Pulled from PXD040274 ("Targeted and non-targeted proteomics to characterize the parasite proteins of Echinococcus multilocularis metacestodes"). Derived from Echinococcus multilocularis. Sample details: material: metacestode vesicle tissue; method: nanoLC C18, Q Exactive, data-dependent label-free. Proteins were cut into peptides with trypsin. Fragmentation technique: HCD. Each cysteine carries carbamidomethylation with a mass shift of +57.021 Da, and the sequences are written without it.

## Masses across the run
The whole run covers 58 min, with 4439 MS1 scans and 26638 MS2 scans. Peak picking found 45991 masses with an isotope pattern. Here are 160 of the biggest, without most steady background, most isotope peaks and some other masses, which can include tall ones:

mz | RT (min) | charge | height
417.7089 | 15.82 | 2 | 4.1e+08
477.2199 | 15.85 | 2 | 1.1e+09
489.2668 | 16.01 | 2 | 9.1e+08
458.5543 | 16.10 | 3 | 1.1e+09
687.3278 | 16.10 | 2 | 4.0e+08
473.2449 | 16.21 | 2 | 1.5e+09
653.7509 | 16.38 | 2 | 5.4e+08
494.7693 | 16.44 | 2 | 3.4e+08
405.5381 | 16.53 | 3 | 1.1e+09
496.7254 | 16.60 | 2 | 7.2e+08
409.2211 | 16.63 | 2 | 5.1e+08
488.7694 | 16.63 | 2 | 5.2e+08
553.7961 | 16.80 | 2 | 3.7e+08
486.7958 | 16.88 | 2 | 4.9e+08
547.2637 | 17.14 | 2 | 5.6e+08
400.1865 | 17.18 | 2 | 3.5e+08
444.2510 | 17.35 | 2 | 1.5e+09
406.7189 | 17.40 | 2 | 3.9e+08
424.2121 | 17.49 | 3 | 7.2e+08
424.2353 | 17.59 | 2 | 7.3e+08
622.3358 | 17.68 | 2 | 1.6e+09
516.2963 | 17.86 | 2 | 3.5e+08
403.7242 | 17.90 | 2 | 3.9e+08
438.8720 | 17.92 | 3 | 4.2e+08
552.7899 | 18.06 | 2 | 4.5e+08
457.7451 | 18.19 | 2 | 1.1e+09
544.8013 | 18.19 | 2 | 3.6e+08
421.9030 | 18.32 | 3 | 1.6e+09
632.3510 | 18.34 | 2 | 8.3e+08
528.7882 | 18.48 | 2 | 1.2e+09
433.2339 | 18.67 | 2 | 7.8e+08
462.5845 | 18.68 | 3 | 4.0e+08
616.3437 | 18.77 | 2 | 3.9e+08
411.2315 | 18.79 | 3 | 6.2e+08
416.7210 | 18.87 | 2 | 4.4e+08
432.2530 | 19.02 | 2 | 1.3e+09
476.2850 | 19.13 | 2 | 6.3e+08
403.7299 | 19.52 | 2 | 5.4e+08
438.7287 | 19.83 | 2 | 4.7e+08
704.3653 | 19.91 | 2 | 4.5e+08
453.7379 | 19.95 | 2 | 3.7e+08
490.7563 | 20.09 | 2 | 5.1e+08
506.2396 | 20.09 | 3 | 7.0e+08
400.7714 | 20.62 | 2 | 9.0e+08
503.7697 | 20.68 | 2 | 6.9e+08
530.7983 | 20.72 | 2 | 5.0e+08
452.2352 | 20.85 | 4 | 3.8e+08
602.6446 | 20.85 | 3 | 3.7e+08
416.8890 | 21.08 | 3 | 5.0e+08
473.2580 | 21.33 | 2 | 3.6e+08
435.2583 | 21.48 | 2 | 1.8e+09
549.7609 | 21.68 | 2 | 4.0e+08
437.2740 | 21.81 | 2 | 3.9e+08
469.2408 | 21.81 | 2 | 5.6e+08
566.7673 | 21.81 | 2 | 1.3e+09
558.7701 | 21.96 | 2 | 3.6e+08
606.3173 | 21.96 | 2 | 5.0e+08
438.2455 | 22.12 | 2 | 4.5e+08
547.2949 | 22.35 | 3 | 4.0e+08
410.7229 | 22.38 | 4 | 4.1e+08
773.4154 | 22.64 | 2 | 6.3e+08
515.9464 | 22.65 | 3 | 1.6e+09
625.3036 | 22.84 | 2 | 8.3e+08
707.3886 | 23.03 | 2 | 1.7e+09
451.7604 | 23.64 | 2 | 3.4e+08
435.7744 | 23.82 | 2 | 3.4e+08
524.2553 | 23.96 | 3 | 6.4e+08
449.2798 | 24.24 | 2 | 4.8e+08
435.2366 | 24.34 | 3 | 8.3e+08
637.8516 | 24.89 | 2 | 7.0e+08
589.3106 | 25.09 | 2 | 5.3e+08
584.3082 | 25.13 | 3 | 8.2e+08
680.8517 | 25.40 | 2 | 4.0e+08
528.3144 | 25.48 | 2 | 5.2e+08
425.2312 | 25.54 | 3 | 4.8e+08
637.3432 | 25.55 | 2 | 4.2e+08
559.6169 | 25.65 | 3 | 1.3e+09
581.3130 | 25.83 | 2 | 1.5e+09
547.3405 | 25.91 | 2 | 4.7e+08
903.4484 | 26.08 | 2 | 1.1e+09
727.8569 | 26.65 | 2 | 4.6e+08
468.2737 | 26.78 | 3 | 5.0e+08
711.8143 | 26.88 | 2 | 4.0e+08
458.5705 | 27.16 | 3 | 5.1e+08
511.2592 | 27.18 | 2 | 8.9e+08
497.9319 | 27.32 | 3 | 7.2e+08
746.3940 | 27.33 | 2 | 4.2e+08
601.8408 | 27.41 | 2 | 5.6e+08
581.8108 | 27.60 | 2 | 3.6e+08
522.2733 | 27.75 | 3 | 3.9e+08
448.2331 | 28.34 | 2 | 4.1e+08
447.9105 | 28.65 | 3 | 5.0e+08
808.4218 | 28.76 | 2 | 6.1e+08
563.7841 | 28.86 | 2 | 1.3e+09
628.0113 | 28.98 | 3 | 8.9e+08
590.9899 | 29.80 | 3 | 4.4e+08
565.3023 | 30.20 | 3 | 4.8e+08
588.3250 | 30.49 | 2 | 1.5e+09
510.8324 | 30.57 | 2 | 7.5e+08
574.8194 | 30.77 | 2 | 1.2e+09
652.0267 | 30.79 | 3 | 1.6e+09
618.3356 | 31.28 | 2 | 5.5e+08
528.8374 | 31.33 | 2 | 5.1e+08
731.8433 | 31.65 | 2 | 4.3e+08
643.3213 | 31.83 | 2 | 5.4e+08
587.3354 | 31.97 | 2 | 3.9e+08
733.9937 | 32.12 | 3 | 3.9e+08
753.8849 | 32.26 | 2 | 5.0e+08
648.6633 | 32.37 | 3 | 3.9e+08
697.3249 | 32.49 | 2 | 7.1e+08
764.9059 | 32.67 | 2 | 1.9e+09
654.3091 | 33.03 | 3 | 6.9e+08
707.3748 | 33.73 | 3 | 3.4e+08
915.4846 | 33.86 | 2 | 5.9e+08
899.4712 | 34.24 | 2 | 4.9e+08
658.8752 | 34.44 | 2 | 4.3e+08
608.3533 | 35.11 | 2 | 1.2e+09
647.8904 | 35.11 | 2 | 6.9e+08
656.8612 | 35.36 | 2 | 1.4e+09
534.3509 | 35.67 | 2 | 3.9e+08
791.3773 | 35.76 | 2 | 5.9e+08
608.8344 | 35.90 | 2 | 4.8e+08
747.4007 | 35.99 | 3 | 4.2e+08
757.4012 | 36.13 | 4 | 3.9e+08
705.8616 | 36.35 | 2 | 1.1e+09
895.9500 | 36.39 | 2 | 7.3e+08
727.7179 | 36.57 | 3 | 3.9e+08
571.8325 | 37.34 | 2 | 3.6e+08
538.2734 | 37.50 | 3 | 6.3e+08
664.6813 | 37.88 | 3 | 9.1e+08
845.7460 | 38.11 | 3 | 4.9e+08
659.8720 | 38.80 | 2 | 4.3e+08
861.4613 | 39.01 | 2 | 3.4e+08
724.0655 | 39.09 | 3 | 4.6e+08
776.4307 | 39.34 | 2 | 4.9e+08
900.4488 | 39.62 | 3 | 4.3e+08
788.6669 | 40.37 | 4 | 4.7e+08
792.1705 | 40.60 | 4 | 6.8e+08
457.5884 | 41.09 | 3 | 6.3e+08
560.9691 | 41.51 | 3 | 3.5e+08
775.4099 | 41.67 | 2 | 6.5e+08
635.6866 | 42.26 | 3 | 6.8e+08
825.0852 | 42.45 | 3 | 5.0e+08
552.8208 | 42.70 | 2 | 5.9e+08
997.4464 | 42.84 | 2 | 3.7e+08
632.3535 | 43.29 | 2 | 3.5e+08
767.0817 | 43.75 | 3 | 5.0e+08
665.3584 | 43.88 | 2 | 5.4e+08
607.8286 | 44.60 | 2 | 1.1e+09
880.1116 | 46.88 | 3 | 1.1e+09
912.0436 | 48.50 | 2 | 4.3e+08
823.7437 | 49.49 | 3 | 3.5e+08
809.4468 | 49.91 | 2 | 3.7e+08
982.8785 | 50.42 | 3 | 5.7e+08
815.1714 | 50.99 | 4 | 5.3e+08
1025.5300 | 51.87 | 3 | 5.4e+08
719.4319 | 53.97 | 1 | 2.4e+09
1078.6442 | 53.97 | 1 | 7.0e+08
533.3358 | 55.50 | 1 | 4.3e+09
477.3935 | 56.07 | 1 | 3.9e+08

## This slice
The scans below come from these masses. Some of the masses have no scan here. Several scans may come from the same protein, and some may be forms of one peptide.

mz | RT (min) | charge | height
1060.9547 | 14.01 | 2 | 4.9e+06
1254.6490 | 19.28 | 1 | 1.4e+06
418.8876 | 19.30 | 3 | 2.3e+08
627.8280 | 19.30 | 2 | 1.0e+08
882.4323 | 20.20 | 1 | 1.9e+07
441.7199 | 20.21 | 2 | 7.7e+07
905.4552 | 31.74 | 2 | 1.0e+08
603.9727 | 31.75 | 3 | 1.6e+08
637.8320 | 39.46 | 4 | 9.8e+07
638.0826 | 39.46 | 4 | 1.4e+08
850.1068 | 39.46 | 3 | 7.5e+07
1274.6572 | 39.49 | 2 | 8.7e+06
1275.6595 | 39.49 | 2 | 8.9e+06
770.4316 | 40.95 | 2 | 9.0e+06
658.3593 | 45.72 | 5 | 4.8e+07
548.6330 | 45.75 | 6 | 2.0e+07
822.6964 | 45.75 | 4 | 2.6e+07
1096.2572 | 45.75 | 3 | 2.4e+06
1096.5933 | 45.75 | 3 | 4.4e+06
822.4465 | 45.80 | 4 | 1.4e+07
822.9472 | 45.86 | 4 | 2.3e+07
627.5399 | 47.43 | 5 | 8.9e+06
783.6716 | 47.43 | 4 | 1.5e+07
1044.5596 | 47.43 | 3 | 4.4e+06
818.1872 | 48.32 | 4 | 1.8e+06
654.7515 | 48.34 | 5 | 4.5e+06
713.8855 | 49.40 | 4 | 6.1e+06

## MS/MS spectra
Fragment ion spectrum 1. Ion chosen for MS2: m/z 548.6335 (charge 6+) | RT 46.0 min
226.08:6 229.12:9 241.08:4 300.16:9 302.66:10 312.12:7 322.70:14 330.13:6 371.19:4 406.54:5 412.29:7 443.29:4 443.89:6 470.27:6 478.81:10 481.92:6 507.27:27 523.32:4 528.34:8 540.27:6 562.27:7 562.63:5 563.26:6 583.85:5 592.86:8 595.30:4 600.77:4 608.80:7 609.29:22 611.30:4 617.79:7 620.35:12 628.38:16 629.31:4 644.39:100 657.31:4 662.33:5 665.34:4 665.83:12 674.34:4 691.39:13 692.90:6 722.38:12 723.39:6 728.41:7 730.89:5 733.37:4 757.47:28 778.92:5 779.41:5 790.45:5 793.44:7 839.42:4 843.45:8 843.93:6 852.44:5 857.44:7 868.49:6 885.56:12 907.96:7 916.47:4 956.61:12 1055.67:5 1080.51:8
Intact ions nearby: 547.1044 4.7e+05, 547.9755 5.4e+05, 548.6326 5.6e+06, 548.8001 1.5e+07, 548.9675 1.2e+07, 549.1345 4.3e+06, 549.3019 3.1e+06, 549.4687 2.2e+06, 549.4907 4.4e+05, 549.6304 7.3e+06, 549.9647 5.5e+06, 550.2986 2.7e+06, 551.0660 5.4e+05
Peak annotations: 644.39 y5, 322.70 y5^2, 757.47 y6 +L, 885.56 y7 +K, 443.29 y7^2, 956.61 y8 +A, 478.81 y8^2, 1055.67 y9 +V, 528.34 y9^2, 592.86 y10^2 +E, 628.38 y11^2 +A, 692.90 y12^2 +E, 728.41 y13^2 +A, 617.79 b11^2, 674.34 b12^2 +I, 730.89 b13^2 +L, 916.47 b16^2 +LEE, 583.85 y10-H2O^2, 226.08 b2-NH3, 562.27 b5-H2O, 563.26 b5-NH3, 662.33 b6-NH3, 733.37 b7-NH3, 1080.51 b10-NH3, 540.27 b10-H2O^2, 608.80 b11-H2O^2, 609.29 b11-NH3^2, 665.34 b12-H2O^2, 665.83 b12-NH3^2, 722.38 b13-NH3^2, 778.92 b14-NH3^2, 843.45 b15-NH3^2, 907.96 b16-NH3^2, 300.16 int(AEV), 312.12 int(EEA-H2O), 330.13 int(EEA), 371.19 int(AEVA), 470.27 int(PPFK)
Call: QNVTHVASPYHILLEEAEAEVAKLPPFKR
Match probability: 0.90
Protein: Inorganic pyrophosphatase (EmuJ_000487400, A0A068Y611)
Apparently also in the isolation window: EVVTEAVEVAIGAGFR (3+, m/z 549.63): 229.12 b2, 507.27 y5, 620.35 y6, 691.39 y7, 790.45 y8

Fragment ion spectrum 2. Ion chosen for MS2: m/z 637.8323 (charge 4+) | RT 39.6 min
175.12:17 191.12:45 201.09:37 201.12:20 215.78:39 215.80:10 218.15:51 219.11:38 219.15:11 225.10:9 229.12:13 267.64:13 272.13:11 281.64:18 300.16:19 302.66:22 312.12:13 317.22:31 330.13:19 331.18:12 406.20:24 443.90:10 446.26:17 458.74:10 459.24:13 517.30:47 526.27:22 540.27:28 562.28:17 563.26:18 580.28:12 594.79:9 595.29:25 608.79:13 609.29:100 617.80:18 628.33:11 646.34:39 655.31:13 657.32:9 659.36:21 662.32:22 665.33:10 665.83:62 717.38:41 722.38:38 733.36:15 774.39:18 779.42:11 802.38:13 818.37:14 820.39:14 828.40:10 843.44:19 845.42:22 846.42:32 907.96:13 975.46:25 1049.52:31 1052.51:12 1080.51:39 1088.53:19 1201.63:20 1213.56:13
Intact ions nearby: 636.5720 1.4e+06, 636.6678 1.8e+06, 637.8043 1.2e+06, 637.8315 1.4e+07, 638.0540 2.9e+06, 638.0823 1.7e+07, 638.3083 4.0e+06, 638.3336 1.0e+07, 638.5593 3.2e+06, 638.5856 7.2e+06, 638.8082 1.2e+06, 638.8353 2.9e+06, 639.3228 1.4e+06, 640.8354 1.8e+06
Compared with scan 1, this peptide measures about 738.46 Da lighter. Recurring here: that scan's b11^2. Shifted by that mass: that scan's y8 to 218.15 (y2 here), y9 to 317.22 (y3 here).
Peak annotations: 218.15 y2 +AK, 317.22 y3 +V, 446.26 y4 +E, 517.30 y5 +A, 646.34 y6 +E, 717.38 y7 +A, 846.42 y8 +E, 975.46 y9 +E, 1088.53 y10 +L, 1201.63 y11 +L, 580.28 b5, 617.80 b11^2, 201.12 y2-NH3, 628.33 y6-H2O, 225.10 b2-H2O, 562.28 b5-H2O, 563.26 b5-NH3, 281.64 b5-H2O^2, 662.32 b6-NH3, 331.18 b6-H2O^2, 733.36 b7-NH3, 820.39 b8-NH3, 458.74 b9-H2O^2, 1080.51 b10-NH3, 540.27 b10-H2O^2, 608.79 b11-H2O^2, 609.29 b11-NH3^2, 665.33 b12-H2O^2, 665.83 b12-NH3^2, 722.38 b13-NH3^2, 843.44 b15-NH3^2, 907.96 b16-NH3^2, 201.09 int(EA), 229.12 int(EV), 272.13 int(AEA), 300.16 int(AEV), 312.12 int(EEA-H2O), 330.13 int(EEA)
Call: QNVTHVASPYHILLEEAEAEVAK
Match probability: 0.99
Protein: Inorganic pyrophosphatase (EmuJ_000487400, A0A068Y611)

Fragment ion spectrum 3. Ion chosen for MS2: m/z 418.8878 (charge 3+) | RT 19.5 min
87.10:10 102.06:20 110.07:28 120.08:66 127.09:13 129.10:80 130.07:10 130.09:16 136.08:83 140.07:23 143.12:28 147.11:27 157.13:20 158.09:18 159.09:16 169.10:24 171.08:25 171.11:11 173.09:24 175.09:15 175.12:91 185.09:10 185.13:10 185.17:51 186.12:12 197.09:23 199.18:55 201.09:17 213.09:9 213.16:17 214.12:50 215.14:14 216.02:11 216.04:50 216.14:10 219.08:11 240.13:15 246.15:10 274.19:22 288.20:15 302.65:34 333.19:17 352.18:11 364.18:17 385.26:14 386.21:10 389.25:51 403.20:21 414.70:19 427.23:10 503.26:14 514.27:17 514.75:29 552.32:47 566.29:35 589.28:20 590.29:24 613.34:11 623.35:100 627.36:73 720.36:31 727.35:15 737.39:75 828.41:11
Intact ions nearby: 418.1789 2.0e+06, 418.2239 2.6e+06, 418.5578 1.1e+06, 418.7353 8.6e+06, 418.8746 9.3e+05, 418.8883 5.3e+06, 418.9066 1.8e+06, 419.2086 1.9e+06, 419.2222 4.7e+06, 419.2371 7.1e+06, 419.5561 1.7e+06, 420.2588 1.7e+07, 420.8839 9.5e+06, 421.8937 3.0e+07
Peak annotations: 147.11 y1 +K, 333.19 y2 +W, 590.29 y4 +EQ, 727.35 y5 +H, 364.18 y5^2, 828.41 y6 +T, 414.70 y6^2, 514.75 y8^2 +AE, 129.10 y1-H2O, 130.09 y1-NH3, 199.18 a2, 102.06 imm E, 110.07 imm H, 159.09 imm W
Call: IIAETHEQWK
Match probability: 0.99
Protein: Inorganic pyrophosphatase (EmuJ_000487400, A0A068Y611)

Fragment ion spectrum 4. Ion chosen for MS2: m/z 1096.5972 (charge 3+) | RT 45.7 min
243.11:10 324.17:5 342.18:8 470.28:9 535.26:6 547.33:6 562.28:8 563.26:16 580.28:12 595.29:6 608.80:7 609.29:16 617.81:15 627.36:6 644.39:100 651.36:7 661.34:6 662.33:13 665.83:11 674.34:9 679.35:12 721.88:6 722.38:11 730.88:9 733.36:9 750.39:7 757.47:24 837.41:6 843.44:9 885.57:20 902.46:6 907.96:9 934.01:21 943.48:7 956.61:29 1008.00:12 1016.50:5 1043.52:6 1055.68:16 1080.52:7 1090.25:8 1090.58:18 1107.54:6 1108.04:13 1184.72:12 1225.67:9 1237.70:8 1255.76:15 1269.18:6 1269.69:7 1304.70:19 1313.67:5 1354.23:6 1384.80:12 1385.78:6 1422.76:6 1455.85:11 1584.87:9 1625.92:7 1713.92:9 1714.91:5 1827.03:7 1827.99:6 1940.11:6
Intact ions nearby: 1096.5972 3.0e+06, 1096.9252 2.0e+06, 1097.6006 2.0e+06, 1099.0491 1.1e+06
Peak annotations: 547.33 y4, 644.39 y5 +P, 757.47 y6 +L, 885.57 y7 +K, 956.61 y8 +A, 1055.68 y9 +V, 1184.72 y10 +E, 1255.76 y11 +A, 1384.80 y12 +E, 1455.85 y13 +A, 1584.87 y14 +E, 1713.92 y15 +E, 1827.03 y16 +L, 1940.11 y17 +L, 1225.67 y21^2, 1269.18 y22^2 +S, 1304.70 y23^2 +A, 1354.23 y24^2 +V, 1422.76 y25^2 +H, 243.11 b2 +QN, 342.18 b3 +V, 580.28 b5 +TH, 679.35 b6 +V, 750.39 b7 +A, 837.41 b8 +S, 617.81 b11^2 +PYH, 674.34 b12^2 +I, 730.88 b13^2 +L, 1016.50 b18^2, 627.36 y5-NH3, 324.17 b3-H2O, 562.28 b5-H2O, 563.26 b5-NH3, 661.34 b6-H2O, 662.33 b6-NH3, 733.36 b7-NH3, 1080.52 b10-NH3, 608.80 b11-H2O^2, 609.29 b11-NH3^2, 665.83 b12-NH3^2, 721.88 b13-H2O^2, 722.38 b13-NH3^2, 843.44 b15-NH3^2, 907.96 b16-NH3^2, 943.48 b17-NH3^2, 1008.00 b18-NH3^2, 1043.52 b19-NH3^2, 1107.54 b20-H2O^2, 1108.04 b20-NH3^2, 1313.67 b24-NH3^2, 651.36 a6, 1090.25 precursor-H2O^3, 1090.58 precursor-NH3^3, 470.28 int(PPFK)
Call: QNVTHVASPYHILLEEAEAEVAKLPPFKR as its M+1 isotope
Match probability: 0.99
Protein: Inorganic pyrophosphatase (EmuJ_000487400, A0A068Y611)

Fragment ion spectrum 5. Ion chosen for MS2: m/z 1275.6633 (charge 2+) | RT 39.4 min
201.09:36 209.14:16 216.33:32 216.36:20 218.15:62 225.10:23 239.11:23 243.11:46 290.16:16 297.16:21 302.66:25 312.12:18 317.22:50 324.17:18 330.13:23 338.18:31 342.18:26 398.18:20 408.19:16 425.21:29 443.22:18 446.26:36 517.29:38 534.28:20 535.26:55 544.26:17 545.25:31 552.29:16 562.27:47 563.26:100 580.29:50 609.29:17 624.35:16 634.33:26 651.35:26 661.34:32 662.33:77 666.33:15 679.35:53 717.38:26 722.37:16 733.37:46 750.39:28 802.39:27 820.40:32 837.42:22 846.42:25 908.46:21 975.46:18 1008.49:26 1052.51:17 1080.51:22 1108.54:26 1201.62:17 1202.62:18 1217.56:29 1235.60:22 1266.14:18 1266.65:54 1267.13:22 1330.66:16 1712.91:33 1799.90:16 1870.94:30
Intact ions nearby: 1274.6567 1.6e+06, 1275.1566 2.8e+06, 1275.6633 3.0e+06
Peak annotations: 218.15 y2 +AK, 317.22 y3 +V, 446.26 y4 +E, 517.29 y5 +A, 717.38 y7 +AE, 846.42 y8 +E, 975.46 y9 +E, 1201.62 y11 +LL, 243.11 b2 +QN, 342.18 b3 +V, 443.22 b4 +T, 580.29 b5 +H, 679.35 b6 +V, 750.39 b7 +A, 837.42 b8 +S, 225.10 b2-H2O, 324.17 b3-H2O, 425.21 b4-H2O, 562.27 b5-H2O, 563.26 b5-NH3, 661.34 b6-H2O, 662.33 b6-NH3, 733.37 b7-NH3, 820.40 b8-NH3, 1080.51 b10-NH3, 1217.56 b11-NH3, 609.29 b11-NH3^2, 1330.66 b12-NH3, 722.37 b13-NH3^2, 552.29 a5, 1266.14 precursor-NH3^2, 201.09 int(EA), 239.11 int(TH), 312.12 int(EEA-H2O), 330.13 int(EEA), 338.18 int(VTH), 398.18 int(PYH), 624.35 int(PYHIL), 1266.65 precursor-NH3^2+i
Call: QNVTHVASPYHILLEEAEAEVAK as its M+2 isotope
Match probability: 0.99
Protein: Inorganic pyrophosphatase (EmuJ_000487400, A0A068Y611)

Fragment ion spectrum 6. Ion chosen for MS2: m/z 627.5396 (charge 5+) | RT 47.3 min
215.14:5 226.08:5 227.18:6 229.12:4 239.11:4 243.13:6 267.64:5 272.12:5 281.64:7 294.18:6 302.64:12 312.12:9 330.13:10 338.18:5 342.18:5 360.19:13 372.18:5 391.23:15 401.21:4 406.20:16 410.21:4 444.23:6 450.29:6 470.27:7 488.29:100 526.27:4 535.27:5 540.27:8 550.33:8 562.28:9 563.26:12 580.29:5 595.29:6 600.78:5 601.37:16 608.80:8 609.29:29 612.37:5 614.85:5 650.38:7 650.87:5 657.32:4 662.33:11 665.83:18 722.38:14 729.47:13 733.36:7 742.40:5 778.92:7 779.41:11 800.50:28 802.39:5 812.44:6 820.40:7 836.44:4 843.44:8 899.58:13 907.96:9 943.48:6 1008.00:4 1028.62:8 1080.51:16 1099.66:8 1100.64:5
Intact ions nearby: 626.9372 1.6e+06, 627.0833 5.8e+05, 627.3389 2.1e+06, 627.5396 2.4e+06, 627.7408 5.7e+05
Peak annotations: 294.18 y2 +FK, 391.23 y3 +P, 488.29 y4 +P, 601.37 y5 +L, 729.47 y6 +K, 800.50 y7 +A, 899.58 y8 +V, 450.29 y8^2, 1028.62 y9 +E, 1099.66 y10 +A, 550.33 y10^2, 614.85 y11^2 +E, 650.38 y12^2 +A, 779.41 y14^2 +EE, 342.18 b3 +QNV, 580.29 b5 +TH, 470.27 y4-H2O, 226.08 b2-NH3, 562.28 b5-H2O, 563.26 b5-NH3, 281.64 b5-H2O^2, 662.33 b6-NH3, 733.36 b7-NH3, 820.40 b8-NH3, 410.21 b8-H2O^2, 1080.51 b10-NH3, 540.27 b10-H2O^2, 608.80 b11-H2O^2, 609.29 b11-NH3^2, 665.83 b12-NH3^2, 722.38 b13-NH3^2, 778.92 b14-NH3^2, 843.44 b15-NH3^2, 907.96 b16-NH3^2, 943.48 b17-NH3^2, 1008.00 b18-NH3^2, 215.14 int(LE-CO), 227.18 int(IL), 229.12 int(EV), 239.11 int(TH), 243.13 int(LE), 272.12 int(AEA), 312.12 int(EEA-H2O), 330.13 int(EEA), 338.18 int(VTH), 372.18 int(LEE)
Call: QNVTHVASPYHILLEEAEAEVAKLPPFK as its M+3 isotope
Match probability: 0.99
Protein: Inorganic pyrophosphatase (EmuJ_000487400, A0A068Y611)

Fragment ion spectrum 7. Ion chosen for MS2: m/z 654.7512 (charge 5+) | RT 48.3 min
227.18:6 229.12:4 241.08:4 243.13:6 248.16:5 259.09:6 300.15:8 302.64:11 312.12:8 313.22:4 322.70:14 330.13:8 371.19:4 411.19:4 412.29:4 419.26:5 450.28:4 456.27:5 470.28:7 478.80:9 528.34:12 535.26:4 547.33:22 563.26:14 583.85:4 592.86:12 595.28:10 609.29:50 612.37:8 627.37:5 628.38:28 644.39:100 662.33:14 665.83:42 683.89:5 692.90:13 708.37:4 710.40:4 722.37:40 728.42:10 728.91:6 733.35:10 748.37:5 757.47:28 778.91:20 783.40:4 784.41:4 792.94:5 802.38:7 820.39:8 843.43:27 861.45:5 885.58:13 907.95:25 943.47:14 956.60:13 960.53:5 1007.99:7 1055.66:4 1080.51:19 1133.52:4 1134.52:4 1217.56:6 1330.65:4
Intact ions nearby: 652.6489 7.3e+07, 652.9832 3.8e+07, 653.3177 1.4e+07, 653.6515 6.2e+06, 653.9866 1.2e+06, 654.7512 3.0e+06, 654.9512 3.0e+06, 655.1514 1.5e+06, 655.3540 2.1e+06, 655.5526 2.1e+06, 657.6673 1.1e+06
Relative to scan 1, the neutral mass is about 17.04 Da lighter. The peaks in common include that scan's y8, y8^2, y9, y9^2, y10^2, y11^2, y12^2 and y13^2. Moved by the same mass, divided by the ion's charge: that scan's b11^2 to 609.29, b12^2 to 665.83, b13^2 to 722.37, b16^2 to 907.95.
Peak annotations: 450.28 y3 +FKR, 547.33 y4 +P, 644.39 y5 +P, 322.70 y5^2, 757.47 y6 +L, 956.60 y8 +AK, 478.80 y8^2, 1055.66 y9 +V, 528.34 y9^2, 592.86 y10^2 +E, 628.38 y11^2 +A, 419.26 y11^3, 692.90 y12^2 +E, 728.42 y13^2 +A, 792.94 y14^2 +E, 563.26 b5, 662.33 b6 +V, 820.39 b8 +AS, 1080.51 b10 +PY, 1217.56 b11 +H, 609.29 b11^2, 1330.65 b12 +I, 665.83 b12^2, 722.37 b13^2 +L, 778.91 b14^2 +L, 843.43 b15^2 +E, 907.95 b16^2 +E, 943.47 b17^2 +A, 1007.99 b18^2 +E, 583.85 y10-H2O^2, 683.89 y12-H2O^2, 802.38 b8-H2O, 535.26 a5, 227.18 int(IL), 229.12 int(EV), 241.08 int(EE-H2O), 243.13 int(LE), 259.09 int(EE), 300.15 int(AEV), 312.12 int(EEA-H2O), 313.22 int(AKL), 330.13 int(EEA), 371.19 int(AEVA), 412.29 int(VAKL), 470.28 int(PPFK)
Call: [Gln->pyro-Glu]-QNVTHVASPYHILLEEAEAEVAKLPPFKR
Match probability: 0.99
Protein: Inorganic pyrophosphatase (EmuJ_000487400, A0A068Y611)

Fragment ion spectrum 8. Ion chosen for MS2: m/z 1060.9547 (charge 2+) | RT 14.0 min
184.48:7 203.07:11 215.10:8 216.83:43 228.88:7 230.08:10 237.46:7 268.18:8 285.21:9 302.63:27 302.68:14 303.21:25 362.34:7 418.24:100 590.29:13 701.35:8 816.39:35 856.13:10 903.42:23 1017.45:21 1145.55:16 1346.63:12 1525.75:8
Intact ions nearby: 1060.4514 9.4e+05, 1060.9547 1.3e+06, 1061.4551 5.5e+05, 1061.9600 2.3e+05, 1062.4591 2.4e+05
Peak annotations: no ion series assigned
Call: no peptide assigned

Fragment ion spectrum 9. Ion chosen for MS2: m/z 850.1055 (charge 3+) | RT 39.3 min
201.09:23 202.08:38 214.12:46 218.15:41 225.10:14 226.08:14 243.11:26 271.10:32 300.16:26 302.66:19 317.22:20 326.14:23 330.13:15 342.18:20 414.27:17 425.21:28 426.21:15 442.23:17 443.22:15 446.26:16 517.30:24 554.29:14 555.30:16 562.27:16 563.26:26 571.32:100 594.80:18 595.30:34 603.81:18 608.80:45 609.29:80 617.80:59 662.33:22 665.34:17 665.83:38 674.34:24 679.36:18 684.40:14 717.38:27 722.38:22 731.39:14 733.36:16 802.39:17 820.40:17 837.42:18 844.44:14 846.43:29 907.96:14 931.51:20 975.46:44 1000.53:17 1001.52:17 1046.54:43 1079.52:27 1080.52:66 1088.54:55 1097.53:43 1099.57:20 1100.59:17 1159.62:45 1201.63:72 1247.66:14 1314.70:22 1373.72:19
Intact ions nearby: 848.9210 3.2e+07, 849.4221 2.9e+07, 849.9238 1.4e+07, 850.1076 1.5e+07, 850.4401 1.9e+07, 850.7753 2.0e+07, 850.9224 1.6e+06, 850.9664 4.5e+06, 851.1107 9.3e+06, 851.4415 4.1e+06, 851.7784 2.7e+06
The same neutral mass as scan 2, in a different charge state and at about the same time. The peaks in common include that scan's y3, y4, y5, y7, y8, y9, y10 and y11.
Peak annotations: 218.15 y2 +AK, 317.22 y3 +V, 446.26 y4 +E, 517.30 y5 +A, 717.38 y7 +AE, 846.43 y8 +E, 975.46 y9 +E, 1088.54 y10 +L, 1201.63 y11 +L, 1314.70 y12 +I, 243.11 b2 +QN, 342.18 b3 +V, 443.22 b4 +T, 679.36 b6 +HV, 837.42 b8 +AS, 1097.53 b10 +PY, 617.80 b11^2 +H, 674.34 b12^2 +I, 225.10 b2-H2O, 226.08 b2-NH3, 425.21 b4-H2O, 562.27 b5-H2O, 563.26 b5-NH3, 662.33 b6-NH3, 733.36 b7-NH3, 820.40 b8-NH3, 1079.52 b10-H2O, 1080.52 b10-NH3, 608.80 b11-H2O^2, 609.29 b11-NH3^2, 665.34 b12-H2O^2, 665.83 b12-NH3^2, 722.38 b13-NH3^2, 907.96 b16-NH3^2, 844.44 precursor-NH3^3, 201.09 int(EA), 214.12 int(NV), 300.16 int(AEV), 330.13 int(EEA)
Call: QNVTHVASPYHILLEEAEAEVAK
Match probability: 0.99
Protein: Inorganic pyrophosphatase (EmuJ_000487400, A0A068Y611)

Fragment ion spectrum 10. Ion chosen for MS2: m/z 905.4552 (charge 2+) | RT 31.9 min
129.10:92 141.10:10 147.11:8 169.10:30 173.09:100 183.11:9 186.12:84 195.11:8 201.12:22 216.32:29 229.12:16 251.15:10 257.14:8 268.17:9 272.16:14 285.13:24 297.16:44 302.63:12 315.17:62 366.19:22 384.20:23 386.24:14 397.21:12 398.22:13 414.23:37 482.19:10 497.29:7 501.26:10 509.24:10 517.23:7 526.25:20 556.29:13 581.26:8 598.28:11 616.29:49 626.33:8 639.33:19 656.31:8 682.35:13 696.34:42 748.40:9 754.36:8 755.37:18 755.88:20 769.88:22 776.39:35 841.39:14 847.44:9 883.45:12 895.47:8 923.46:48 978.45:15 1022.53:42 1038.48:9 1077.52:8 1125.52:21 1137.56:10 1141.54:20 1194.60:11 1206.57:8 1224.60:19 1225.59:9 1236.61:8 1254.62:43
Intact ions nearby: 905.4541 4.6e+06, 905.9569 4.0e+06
Peak annotations: 173.09 y2 +PG, 272.16 y3 +V, 556.29 y5 +HF, 1194.60 y11, 186.12 b2 +GK, 315.17 b3 +E, 414.23 b4 +V, 501.26 b5 +S, 616.29 b6 +D, 883.45 b9 +PAV, 1141.54 b11 +EE, 1254.62 b12 +I, 696.34 b13^2 +H, 769.88 b14^2 +F, 169.10 b2-NH3, 297.16 b3-H2O, 397.21 b4-NH3, 598.28 b6-H2O, 1236.61 b12-H2O, 386.24 a4, 201.12 int(EV-CO), 229.12 int(EV), 251.15 int(IH), 257.14 int(HF-CO), 268.17 int(PAV), 285.13 int(HF), 384.20 int(HFV), 398.22 int(IHF), 497.29 int(IHFV), 509.24 int(EEIH), 526.25 int(PAVEE), 639.33 int(PAVEEI)
Call: GKEVSDPAVEEIHFVPG
Match probability: 0.99
Protein: Inorganic pyrophosphatase (EmuJ_000487400, A0A068Y611)

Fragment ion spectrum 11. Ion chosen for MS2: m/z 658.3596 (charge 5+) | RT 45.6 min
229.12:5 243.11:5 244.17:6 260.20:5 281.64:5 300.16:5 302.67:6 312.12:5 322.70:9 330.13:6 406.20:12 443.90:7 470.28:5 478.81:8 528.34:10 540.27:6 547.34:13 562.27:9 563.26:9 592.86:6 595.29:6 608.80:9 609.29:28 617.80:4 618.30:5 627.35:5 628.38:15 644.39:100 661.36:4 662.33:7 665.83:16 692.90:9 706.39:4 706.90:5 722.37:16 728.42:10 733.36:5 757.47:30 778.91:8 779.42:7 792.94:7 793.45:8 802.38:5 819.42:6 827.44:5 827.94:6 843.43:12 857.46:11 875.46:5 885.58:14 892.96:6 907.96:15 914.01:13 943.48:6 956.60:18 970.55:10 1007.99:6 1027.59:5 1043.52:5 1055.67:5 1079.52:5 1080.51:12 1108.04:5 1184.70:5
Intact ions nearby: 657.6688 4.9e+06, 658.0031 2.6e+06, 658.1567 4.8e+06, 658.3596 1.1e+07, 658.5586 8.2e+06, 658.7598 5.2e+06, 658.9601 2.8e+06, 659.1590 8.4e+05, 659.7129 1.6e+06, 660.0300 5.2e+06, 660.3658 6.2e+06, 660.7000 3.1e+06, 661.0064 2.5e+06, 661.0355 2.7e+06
Peak annotations: 547.34 y4, 644.39 y5 +P, 322.70 y5^2, 757.47 y6 +L, 885.58 y7 +K, 956.60 y8 +A, 478.81 y8^2, 1055.67 y9 +V, 528.34 y9^2, 1184.70 y10 +E, 592.86 y10^2, 628.38 y11^2 +A, 692.90 y12^2 +E, 728.42 y13^2 +A, 792.94 y14^2 +E, 857.46 y15^2 +E, 914.01 y16^2 +L, 970.55 y17^2 +L, 243.11 b2 +QN, 617.80 b11^2, 627.35 y5-NH3, 562.27 b5-H2O, 563.26 b5-NH3, 281.64 b5-H2O^2, 662.33 b6-NH3, 733.36 b7-NH3, 819.42 b8-H2O, 1079.52 b10-H2O, 1080.51 b10-NH3, 540.27 b10-H2O^2, 608.80 b11-H2O^2, 609.29 b11-NH3^2, 665.83 b12-NH3^2, 722.37 b13-NH3^2, 778.91 b14-NH3^2, 843.43 b15-NH3^2, 907.96 b16-NH3^2, 943.48 b17-NH3^2, 1007.99 b18-NH3^2, 1043.52 b19-NH3^2, 1108.04 b20-NH3^2, 229.12 int(EV), 300.16 int(AEV), 312.12 int(EEA-H2O), 330.13 int(EEA), 470.28 int(PPFK), 618.30 b11^2+i, 793.45 y14^2+i
Call: QNVTHVASPYHILLEEAEAEVAKLPPFKR as its M+1 isotope
Match probability: 0.99
Protein: Inorganic pyrophosphatase (EmuJ_000487400, A0A068Y611)

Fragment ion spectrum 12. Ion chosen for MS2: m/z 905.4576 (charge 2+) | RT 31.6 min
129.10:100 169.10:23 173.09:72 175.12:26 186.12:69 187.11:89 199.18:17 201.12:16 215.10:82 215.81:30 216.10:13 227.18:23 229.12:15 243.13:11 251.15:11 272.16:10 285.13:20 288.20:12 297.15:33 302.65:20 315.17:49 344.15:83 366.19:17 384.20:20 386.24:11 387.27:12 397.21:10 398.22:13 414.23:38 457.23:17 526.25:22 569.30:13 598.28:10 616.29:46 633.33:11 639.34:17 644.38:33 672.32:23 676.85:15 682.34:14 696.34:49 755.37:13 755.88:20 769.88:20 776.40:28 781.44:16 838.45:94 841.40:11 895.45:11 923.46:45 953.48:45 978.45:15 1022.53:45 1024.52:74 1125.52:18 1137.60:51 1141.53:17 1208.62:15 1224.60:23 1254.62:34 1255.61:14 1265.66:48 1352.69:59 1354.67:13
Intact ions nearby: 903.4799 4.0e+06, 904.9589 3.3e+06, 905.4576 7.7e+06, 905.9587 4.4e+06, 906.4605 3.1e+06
The same precursor as scan 10 and at about the same time. The peaks in common include that scan's b4, b6, b11, b12, b13^2, b14^2, y2 and y3.
Peak annotations: 173.09 y2 +PG, 272.16 y3 +V, 186.12 b2 +GK, 315.17 b3 +E, 414.23 b4 +V, 616.29 b6 +SD, 1141.53 b11, 1254.62 b12 +I, 696.34 b13^2 +H, 769.88 b14^2 +F, 169.10 b2-NH3, 297.15 b3-H2O, 397.21 b4-NH3, 598.28 b6-H2O, 386.24 a4, 384.20 int(HFV), 398.22 int(IHF), 526.25 int(PAVEE), 639.34 int(PAVEEI)
Call: GKEVSDPAVEEIHFVPG
Match probability: 0.98
Protein: Inorganic pyrophosphatase (EmuJ_000487400, A0A068Y611)
Apparently also in the isolation window: DVELSGALADGHGAEVLR (2+, m/z 904.96): 175.12 y1, 215.10 b2, 288.20 y2, 344.15 b3, 387.27 y3, 457.23 b4, 672.32 b7, 838.45 y8, 953.48 y9, 1024.52 y10, 1137.60 y11, 1265.66 y13, 1352.69 y14

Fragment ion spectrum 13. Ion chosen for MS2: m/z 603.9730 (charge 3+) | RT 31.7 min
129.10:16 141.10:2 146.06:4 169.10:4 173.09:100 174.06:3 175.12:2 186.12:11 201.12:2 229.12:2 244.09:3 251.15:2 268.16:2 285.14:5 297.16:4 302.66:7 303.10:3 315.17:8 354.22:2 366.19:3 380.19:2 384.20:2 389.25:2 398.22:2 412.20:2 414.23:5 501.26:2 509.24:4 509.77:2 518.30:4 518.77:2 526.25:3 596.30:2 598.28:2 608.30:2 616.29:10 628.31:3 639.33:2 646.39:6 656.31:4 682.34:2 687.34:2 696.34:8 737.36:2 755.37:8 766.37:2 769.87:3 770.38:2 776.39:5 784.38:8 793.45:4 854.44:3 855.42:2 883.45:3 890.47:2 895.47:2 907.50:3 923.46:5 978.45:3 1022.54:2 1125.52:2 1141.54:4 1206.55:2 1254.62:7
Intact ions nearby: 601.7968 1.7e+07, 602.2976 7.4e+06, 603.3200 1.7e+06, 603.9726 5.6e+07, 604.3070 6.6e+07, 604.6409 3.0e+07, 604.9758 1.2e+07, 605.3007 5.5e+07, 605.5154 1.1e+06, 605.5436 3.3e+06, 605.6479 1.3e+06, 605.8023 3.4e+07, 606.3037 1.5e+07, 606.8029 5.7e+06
The same neutral mass as scan 10, at another charge and at about the same time. Recurring here: that scan's b5, b6, b9, b11, b12, b13^2, b14^2 and y2.
Peak annotations: 173.09 y2 +PG, 186.12 b2 +GK, 315.17 b3 +E, 414.23 b4 +V, 501.26 b5 +S, 616.29 b6 +D, 784.38 b8 +PA, 883.45 b9 +V, 1141.54 b11 +EE, 1254.62 b12 +I, 696.34 b13^2 +H, 769.87 b14^2 +F, 169.10 b2-NH3, 297.16 b3-H2O, 598.28 b6-H2O, 766.37 b8-H2O, 687.34 b13-H2O^2, 201.12 int(EV-CO), 229.12 int(EV), 251.15 int(IH), 268.16 int(PAV), 285.14 int(HF), 380.19 int(EIH), 384.20 int(HFV), 398.22 int(IHF), 509.24 int(EEIH), 526.25 int(PAVEE), 639.33 int(PAVEEI)
Call: GKEVSDPAVEEIHFVPG
Match probability: 0.99
Protein: Inorganic pyrophosphatase (EmuJ_000487400, A0A068Y611)

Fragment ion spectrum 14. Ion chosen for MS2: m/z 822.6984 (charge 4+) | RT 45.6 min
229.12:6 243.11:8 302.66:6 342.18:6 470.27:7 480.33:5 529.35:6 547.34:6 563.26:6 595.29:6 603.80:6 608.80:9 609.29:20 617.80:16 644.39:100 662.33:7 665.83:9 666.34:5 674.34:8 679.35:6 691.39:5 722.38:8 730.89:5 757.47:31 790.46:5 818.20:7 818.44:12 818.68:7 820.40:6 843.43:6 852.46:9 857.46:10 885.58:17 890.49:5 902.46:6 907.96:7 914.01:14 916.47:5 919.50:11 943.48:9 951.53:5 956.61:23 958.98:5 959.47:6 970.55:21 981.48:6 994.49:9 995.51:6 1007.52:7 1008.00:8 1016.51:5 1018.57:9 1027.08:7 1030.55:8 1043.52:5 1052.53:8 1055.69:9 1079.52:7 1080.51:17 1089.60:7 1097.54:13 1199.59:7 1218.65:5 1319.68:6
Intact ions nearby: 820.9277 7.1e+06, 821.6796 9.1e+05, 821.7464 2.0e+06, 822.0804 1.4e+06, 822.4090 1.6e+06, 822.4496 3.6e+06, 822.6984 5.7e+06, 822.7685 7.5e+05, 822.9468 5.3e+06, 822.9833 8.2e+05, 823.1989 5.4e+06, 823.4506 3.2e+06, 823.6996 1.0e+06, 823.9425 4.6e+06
Peak annotations: 547.34 y4, 644.39 y5 +P, 757.47 y6 +L, 885.58 y7 +K, 956.61 y8 +A, 1055.69 y9 +V, 857.46 y15^2, 914.01 y16^2 +L, 970.55 y17^2 +L, 1027.08 y18^2 +I, 243.11 b2 +QN, 342.18 b3 +V, 679.35 b6 +THV, 1097.54 b10, 617.80 b11^2 +H, 674.34 b12^2 +I, 730.89 b13^2 +L, 916.47 b16^2 +LEE, 1016.51 b18^2 +AE, 1018.57 y18-NH3^2, 563.26 b5-NH3, 662.33 b6-NH3, 820.40 b8-NH3, 1079.52 b10-H2O, 1080.51 b10-NH3, 608.80 b11-H2O^2, 609.29 b11-NH3^2, 665.83 b12-NH3^2, 722.38 b13-NH3^2, 843.43 b15-NH3^2, 907.96 b16-NH3^2, 943.48 b17-NH3^2, 1007.52 b18-H2O^2, 1008.00 b18-NH3^2, 1043.52 b19-NH3^2, 818.20 precursor-NH3^4, 229.12 int(EV), 470.27 int(PPFK), 818.44 precursor-NH3^4+i, 818.68 precursor-NH3^4+2i
Call: QNVTHVASPYHILLEEAEAEVAKLPPFKR as its M+1 isotope
Match probability: 0.99
Protein: Inorganic pyrophosphatase (EmuJ_000487400, A0A068Y611)

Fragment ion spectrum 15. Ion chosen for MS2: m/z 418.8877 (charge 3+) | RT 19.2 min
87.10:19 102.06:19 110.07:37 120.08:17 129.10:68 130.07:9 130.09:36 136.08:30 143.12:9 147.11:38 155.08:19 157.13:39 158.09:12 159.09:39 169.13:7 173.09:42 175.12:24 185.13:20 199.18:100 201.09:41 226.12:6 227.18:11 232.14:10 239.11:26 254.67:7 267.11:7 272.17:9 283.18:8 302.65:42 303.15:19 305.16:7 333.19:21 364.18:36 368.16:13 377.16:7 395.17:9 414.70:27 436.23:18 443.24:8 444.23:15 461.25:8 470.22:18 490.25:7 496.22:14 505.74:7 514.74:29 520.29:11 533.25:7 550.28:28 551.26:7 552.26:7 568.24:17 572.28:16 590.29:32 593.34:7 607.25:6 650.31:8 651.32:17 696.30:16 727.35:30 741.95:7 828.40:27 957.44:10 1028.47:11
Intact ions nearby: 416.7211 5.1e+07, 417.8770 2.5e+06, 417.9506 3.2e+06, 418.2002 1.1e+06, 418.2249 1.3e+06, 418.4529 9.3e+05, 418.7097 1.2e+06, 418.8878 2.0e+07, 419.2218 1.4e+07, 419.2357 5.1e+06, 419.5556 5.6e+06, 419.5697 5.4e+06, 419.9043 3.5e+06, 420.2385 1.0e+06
Same precursor as scan 3 and at about the same time. Recurring here: scan 3's y1, y2, y4, y5, y5^2, y6, y6^2 and y8^2.
Peak annotations: 147.11 y1 +K, 333.19 y2 +W, 461.25 y3 +Q, 590.29 y4 +E, 727.35 y5 +H, 364.18 y5^2, 828.40 y6 +T, 414.70 y6^2, 957.44 y7 +E, 1028.47 y8 +A, 514.74 y8^2, 227.18 b2 +II, 129.10 y1-H2O, 130.09 y1-NH3, 443.24 y3-H2O, 444.23 y3-NH3, 572.28 y4-H2O, 470.22 y7-H2O^2, 505.74 y8-H2O^2, 199.18 a2, 157.13 int(IA-CO), 173.09 int(AE-CO), 185.13 int(IA), 201.09 int(AE), 239.11 int(TH), 267.11 int(HE), 368.16 int(ETH), 377.16 int(HEQ-H2O), 395.17 int(HEQ), 496.22 int(THEQ), 102.06 imm E, 110.07 imm H, 159.09 imm W
Call: IIAETHEQWK
Match probability: 0.99
Protein: Inorganic pyrophosphatase (EmuJ_000487400, A0A068Y611)

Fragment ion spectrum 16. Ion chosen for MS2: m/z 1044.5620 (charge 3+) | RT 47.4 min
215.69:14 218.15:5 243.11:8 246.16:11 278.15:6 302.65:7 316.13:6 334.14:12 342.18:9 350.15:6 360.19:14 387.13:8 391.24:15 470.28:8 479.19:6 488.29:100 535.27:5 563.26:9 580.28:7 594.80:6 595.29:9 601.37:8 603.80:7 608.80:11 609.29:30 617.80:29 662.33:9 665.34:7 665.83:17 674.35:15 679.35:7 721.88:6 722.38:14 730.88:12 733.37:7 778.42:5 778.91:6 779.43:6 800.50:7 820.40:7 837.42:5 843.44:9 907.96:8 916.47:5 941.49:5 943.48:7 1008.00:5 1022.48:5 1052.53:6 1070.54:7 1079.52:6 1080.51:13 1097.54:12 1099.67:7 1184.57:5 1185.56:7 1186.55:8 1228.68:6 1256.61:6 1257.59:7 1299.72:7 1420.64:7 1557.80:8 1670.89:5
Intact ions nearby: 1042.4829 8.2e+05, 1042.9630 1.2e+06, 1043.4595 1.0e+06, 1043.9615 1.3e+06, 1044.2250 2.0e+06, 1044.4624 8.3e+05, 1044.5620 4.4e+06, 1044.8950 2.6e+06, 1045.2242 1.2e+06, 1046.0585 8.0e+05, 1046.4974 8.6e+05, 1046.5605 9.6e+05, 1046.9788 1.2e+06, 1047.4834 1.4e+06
Peak annotations: 391.24 y3 +PFK, 488.29 y4 +P, 601.37 y5 +L, 800.50 y7 +AK, 1099.67 y10 +AEV, 1228.68 y11 +E, 1299.72 y12 +A, 1557.80 y14 +EE, 1670.89 y15 +L, 243.11 b2 +QN, 342.18 b3 +V, 580.28 b5 +TH, 679.35 b6 +V, 837.42 b8 +AS, 1097.54 b10 +PY, 617.80 b11^2 +H, 674.35 b12^2 +I, 730.88 b13^2 +L, 916.47 b16^2 +LEE, 470.28 y4-H2O, 563.26 b5-NH3, 662.33 b6-NH3, 733.37 b7-NH3, 820.40 b8-NH3, 1079.52 b10-H2O, 1080.51 b10-NH3, 608.80 b11-H2O^2, 609.29 b11-NH3^2, 665.34 b12-H2O^2, 665.83 b12-NH3^2, 721.88 b13-H2O^2, 722.38 b13-NH3^2, 778.42 b14-H2O^2, 778.91 b14-NH3^2, 843.44 b15-NH3^2, 907.96 b16-NH3^2, 943.48 b17-NH3^2, 1008.00 b18-NH3^2
Call: QNVTHVASPYHILLEEAEAEVAKLPPFK as its M+1 isotope
Match probability: 0.99
Protein: Inorganic pyrophosphatase (EmuJ_000487400, A0A068Y611)

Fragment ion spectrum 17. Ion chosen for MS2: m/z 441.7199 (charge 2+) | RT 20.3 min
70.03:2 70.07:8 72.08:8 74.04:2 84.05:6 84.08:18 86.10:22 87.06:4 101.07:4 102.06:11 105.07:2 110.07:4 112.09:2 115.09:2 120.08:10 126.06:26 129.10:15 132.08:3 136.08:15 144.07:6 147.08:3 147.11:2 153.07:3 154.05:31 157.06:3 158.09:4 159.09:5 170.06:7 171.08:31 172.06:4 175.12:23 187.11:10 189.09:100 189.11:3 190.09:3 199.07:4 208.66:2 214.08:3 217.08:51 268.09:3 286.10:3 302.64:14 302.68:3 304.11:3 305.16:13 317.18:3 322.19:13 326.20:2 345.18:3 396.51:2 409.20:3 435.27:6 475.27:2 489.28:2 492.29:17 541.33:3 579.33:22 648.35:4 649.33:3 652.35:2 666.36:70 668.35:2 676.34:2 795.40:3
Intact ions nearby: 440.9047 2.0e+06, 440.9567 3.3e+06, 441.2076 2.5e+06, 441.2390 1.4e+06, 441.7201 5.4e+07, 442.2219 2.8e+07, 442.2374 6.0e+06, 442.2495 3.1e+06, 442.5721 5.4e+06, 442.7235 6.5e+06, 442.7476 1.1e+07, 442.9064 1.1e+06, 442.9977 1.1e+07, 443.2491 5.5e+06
Peak annotations: 175.12 y1 +R, 322.19 y2 +F, 435.27 y3 +L, 492.29 y4 +G, 579.33 y5 +S, 666.36 y6 +S, 795.40 y7 +E, 217.08 b2 +SE, 304.11 b3 +S, 158.09 y1-NH3, 305.16 y2-NH3, 475.27 y4-NH3, 648.35 y6-H2O, 649.33 y6-NH3, 199.07 b2-H2O, 286.10 b3-H2O, 189.09 a2, 345.18 int(SSGL), 84.05 imm E-H2O, 86.10 imm L/I, 102.06 imm E, 112.09 imm R-NH3, 120.08 imm F
Call: SESSGLFR
Match probability: 0.99
Protein: Inorganic pyrophosphatase (EmuJ_000487400, A0A068Y611)

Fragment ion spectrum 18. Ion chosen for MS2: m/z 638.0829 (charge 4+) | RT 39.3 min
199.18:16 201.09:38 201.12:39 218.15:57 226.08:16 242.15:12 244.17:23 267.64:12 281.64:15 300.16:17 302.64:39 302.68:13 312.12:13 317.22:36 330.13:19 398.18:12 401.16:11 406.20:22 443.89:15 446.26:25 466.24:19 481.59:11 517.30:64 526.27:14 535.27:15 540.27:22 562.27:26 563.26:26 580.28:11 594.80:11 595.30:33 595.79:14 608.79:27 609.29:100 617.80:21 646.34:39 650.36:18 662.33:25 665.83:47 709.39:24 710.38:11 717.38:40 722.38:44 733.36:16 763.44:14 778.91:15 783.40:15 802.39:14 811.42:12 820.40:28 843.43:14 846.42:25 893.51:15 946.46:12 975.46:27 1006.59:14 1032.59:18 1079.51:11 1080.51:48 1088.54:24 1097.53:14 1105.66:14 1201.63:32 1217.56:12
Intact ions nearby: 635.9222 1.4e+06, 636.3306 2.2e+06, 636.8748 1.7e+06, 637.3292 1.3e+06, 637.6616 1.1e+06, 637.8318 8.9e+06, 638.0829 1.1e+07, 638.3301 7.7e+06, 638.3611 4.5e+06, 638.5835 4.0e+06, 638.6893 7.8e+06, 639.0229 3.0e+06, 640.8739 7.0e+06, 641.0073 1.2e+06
Peak annotations: 218.15 y2 +AK, 317.22 y3 +V, 446.26 y4 +E, 517.30 y5 +A, 646.34 y6 +E, 717.38 y7 +A, 846.42 y8 +E, 975.46 y9 +E, 1088.54 y10 +L, 1201.63 y11 +L, 580.28 b5, 1097.53 b10, 617.80 b11^2 +H, 201.12 y2-NH3, 226.08 b2-NH3, 562.27 b5-H2O, 563.26 b5-NH3, 281.64 b5-H2O^2, 662.33 b6-NH3, 733.36 b7-NH3, 820.40 b8-NH3, 1079.51 b10-H2O, 1080.51 b10-NH3, 540.27 b10-H2O^2, 1217.56 b11-NH3, 608.79 b11-H2O^2, 609.29 b11-NH3^2, 665.83 b12-NH3^2, 722.38 b13-NH3^2, 778.91 b14-NH3^2, 843.43 b15-NH3^2, 201.09 int(EA), 300.16 int(AEV), 312.12 int(EEA-H2O), 330.13 int(EEA), 398.18 int(PYH)
Call: QNVTHVASPYHILLEEAEAEVAK as its M+1 isotope
Match probability: 0.99
Protein: Inorganic pyrophosphatase (EmuJ_000487400, A0A068Y611)

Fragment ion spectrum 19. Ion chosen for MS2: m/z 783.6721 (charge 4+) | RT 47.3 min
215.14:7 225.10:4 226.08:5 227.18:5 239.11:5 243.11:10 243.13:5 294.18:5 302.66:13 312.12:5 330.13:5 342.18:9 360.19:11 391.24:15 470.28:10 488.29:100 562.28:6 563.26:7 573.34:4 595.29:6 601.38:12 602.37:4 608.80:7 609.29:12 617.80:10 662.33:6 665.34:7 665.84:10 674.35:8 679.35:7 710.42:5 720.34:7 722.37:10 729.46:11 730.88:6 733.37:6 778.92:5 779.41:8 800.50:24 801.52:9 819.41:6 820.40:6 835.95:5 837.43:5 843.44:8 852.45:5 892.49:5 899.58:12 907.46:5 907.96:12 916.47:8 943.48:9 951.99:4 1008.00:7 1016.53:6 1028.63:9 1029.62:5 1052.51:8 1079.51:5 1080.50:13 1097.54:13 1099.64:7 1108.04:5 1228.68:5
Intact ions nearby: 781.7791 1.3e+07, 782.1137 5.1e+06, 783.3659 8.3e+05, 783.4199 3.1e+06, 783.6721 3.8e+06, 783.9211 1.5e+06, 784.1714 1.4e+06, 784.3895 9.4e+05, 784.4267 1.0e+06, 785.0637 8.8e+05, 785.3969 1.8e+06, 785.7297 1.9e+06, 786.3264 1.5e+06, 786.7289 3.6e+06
Peak annotations: 294.18 y2 +FK, 391.24 y3 +P, 488.29 y4 +P, 601.38 y5 +L, 729.46 y6 +K, 800.50 y7 +A, 899.58 y8 +V, 1028.63 y9 +E, 1099.64 y10 +A, 1228.68 y11 +E, 779.41 y14^2 +EEA, 835.95 y15^2 +L, 892.49 y16^2 +L, 243.11 b2 +QN, 342.18 b3 +V, 679.35 b6 +THV, 837.43 b8 +AS, 1097.54 b10 +PY, 617.80 b11^2 +H, 674.35 b12^2 +I, 730.88 b13^2 +L, 916.47 b16^2 +LEE, 951.99 b17^2 +A, 1016.53 b18^2 +E, 470.28 y4-H2O, 225.10 b2-H2O, 226.08 b2-NH3, 562.28 b5-H2O, 563.26 b5-NH3, 662.33 b6-NH3, 733.37 b7-NH3, 819.41 b8-H2O, 820.40 b8-NH3, 1079.51 b10-H2O, 1080.50 b10-NH3, 608.80 b11-H2O^2, 609.29 b11-NH3^2, 665.34 b12-H2O^2, 665.84 b12-NH3^2, 722.37 b13-NH3^2, 843.44 b15-NH3^2, 907.46 b16-H2O^2, 907.96 b16-NH3^2, 943.48 b17-NH3^2, 1008.00 b18-NH3^2, 1108.04 b20-NH3^2, 778.92 precursor-H2O^4, 215.14 int(LE-CO), 227.18 int(IL), 239.11 int(TH), 243.13 int(LE), 312.12 int(EEA-H2O), 330.13 int(EEA)
Call: QNVTHVASPYHILLEEAEAEVAKLPPFK as its M+1 isotope
Match probability: 0.99
Protein: Inorganic pyrophosphatase (EmuJ_000487400, A0A068Y611)

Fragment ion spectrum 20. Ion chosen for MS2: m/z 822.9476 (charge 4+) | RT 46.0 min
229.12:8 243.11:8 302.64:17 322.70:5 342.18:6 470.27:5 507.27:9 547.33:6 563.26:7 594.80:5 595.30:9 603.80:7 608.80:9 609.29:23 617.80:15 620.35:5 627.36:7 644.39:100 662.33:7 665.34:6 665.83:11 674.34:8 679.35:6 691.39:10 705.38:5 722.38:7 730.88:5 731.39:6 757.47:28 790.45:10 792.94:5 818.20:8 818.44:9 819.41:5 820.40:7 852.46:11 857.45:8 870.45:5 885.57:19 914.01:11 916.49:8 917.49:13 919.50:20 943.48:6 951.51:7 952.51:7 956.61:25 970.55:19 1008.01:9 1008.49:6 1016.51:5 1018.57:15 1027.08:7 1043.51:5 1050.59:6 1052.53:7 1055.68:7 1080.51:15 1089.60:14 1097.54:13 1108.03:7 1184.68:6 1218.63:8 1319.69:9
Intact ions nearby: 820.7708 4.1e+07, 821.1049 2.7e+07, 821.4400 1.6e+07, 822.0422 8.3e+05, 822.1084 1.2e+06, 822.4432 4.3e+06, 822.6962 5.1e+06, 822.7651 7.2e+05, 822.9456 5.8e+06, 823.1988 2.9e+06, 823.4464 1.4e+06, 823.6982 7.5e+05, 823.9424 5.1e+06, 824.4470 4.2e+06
Peak annotations: 547.33 y4, 644.39 y5 +P, 322.70 y5^2, 757.47 y6 +L, 885.57 y7 +K, 956.61 y8 +A, 1055.68 y9 +V, 792.94 y14^2, 857.45 y15^2 +E, 914.01 y16^2 +L, 970.55 y17^2 +L, 1027.08 y18^2 +I, 243.11 b2 +QN, 342.18 b3 +V, 679.35 b6 +THV, 1097.54 b10, 617.80 b11^2 +H, 674.34 b12^2 +I, 730.88 b13^2 +L, 1016.51 b18^2, 627.36 y5-NH3, 1018.57 y18-NH3^2, 563.26 b5-NH3, 662.33 b6-NH3, 819.41 b8-H2O, 820.40 b8-NH3, 1080.51 b10-NH3, 608.80 b11-H2O^2, 609.29 b11-NH3^2, 665.34 b12-H2O^2, 665.83 b12-NH3^2, 722.38 b13-NH3^2, 943.48 b17-NH3^2, 1008.01 b18-NH3^2, 1043.51 b19-NH3^2, 1108.03 b20-NH3^2, 818.20 precursor-NH3^4, 229.12 int(EV), 470.27 int(PPFK), 731.39 b13^2+i, 818.44 precursor-NH3^4+i
Call: QNVTHVASPYHILLEEAEAEVAKLPPFKR as its M+2 isotope
Match probability: 0.99
Protein: Inorganic pyrophosphatase (EmuJ_000487400, A0A068Y611)

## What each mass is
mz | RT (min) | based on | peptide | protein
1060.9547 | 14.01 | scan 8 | not assigned | -
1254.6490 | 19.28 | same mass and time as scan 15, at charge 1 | IIAETHEQWK | Inorganic pyrophosphatase (A0A068Y611)
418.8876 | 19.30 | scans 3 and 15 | IIAETHEQWK | Inorganic pyrophosphatase (A0A068Y611)
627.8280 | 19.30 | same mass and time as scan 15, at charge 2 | IIAETHEQWK | Inorganic pyrophosphatase (A0A068Y611)
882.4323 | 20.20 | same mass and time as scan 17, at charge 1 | SESSGLFR | Inorganic pyrophosphatase (A0A068Y611)
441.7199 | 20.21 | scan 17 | SESSGLFR | Inorganic pyrophosphatase (A0A068Y611)
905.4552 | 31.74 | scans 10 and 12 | GKEVSDPAVEEIHFVPG | Inorganic pyrophosphatase (A0A068Y611)
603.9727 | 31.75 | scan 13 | GKEVSDPAVEEIHFVPG | Inorganic pyrophosphatase (A0A068Y611)
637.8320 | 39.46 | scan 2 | QNVTHVASPYHILLEEAEAEVAK | Inorganic pyrophosphatase (A0A068Y611)
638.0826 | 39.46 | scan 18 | QNVTHVASPYHILLEEAEAEVAK as its M+1 isotope | Inorganic pyrophosphatase (A0A068Y611)
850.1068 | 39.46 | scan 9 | QNVTHVASPYHILLEEAEAEVAK | Inorganic pyrophosphatase (A0A068Y611)
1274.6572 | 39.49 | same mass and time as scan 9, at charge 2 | QNVTHVASPYHILLEEAEAEVAK | Inorganic pyrophosphatase (A0A068Y611)
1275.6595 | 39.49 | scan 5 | QNVTHVASPYHILLEEAEAEVAK as its M+2 isotope | Inorganic pyrophosphatase (A0A068Y611)
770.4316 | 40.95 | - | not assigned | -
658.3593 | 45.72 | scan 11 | QNVTHVASPYHILLEEAEAEVAKLPPFKR as its M+1 isotope | Inorganic pyrophosphatase (A0A068Y611)
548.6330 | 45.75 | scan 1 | QNVTHVASPYHILLEEAEAEVAKLPPFKR | Inorganic pyrophosphatase (A0A068Y611)
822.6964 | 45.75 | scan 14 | QNVTHVASPYHILLEEAEAEVAKLPPFKR as its M+1 isotope | Inorganic pyrophosphatase (A0A068Y611)
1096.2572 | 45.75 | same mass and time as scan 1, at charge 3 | QNVTHVASPYHILLEEAEAEVAKLPPFKR | Inorganic pyrophosphatase (A0A068Y611)
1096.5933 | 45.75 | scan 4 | QNVTHVASPYHILLEEAEAEVAKLPPFKR as its M+1 isotope | Inorganic pyrophosphatase (A0A068Y611)
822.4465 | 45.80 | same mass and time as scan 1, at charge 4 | QNVTHVASPYHILLEEAEAEVAKLPPFKR | Inorganic pyrophosphatase (A0A068Y611)
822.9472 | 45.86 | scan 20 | QNVTHVASPYHILLEEAEAEVAKLPPFKR as its M+2 isotope | Inorganic pyrophosphatase (A0A068Y611)
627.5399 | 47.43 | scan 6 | QNVTHVASPYHILLEEAEAEVAKLPPFK as its M+3 isotope | Inorganic pyrophosphatase (A0A068Y611)
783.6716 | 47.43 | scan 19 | QNVTHVASPYHILLEEAEAEVAKLPPFK as its M+1 isotope | Inorganic pyrophosphatase (A0A068Y611)
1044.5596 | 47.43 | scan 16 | QNVTHVASPYHILLEEAEAEVAKLPPFK as its M+1 isotope | Inorganic pyrophosphatase (A0A068Y611)
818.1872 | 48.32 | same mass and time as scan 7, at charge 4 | [Gln->pyro-Glu]-QNVTHVASPYHILLEEAEAEVAKLPPFKR | Inorganic pyrophosphatase (A0A068Y611)
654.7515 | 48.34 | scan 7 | [Gln->pyro-Glu]-QNVTHVASPYHILLEEAEAEVAKLPPFKR | Inorganic pyrophosphatase (A0A068Y611)
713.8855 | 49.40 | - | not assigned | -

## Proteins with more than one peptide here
- Scans 1, 2, 3, 4, 5, 6, 7, 9, 10, 11, 12, 13, 14, 15, 16, 17, 18, 19 and 20: 6 peptides of Inorganic pyrophosphatase (EmuJ_000487400, A0A068Y611). These scans cover residues 219-228 and 235-288 of its 288 residues.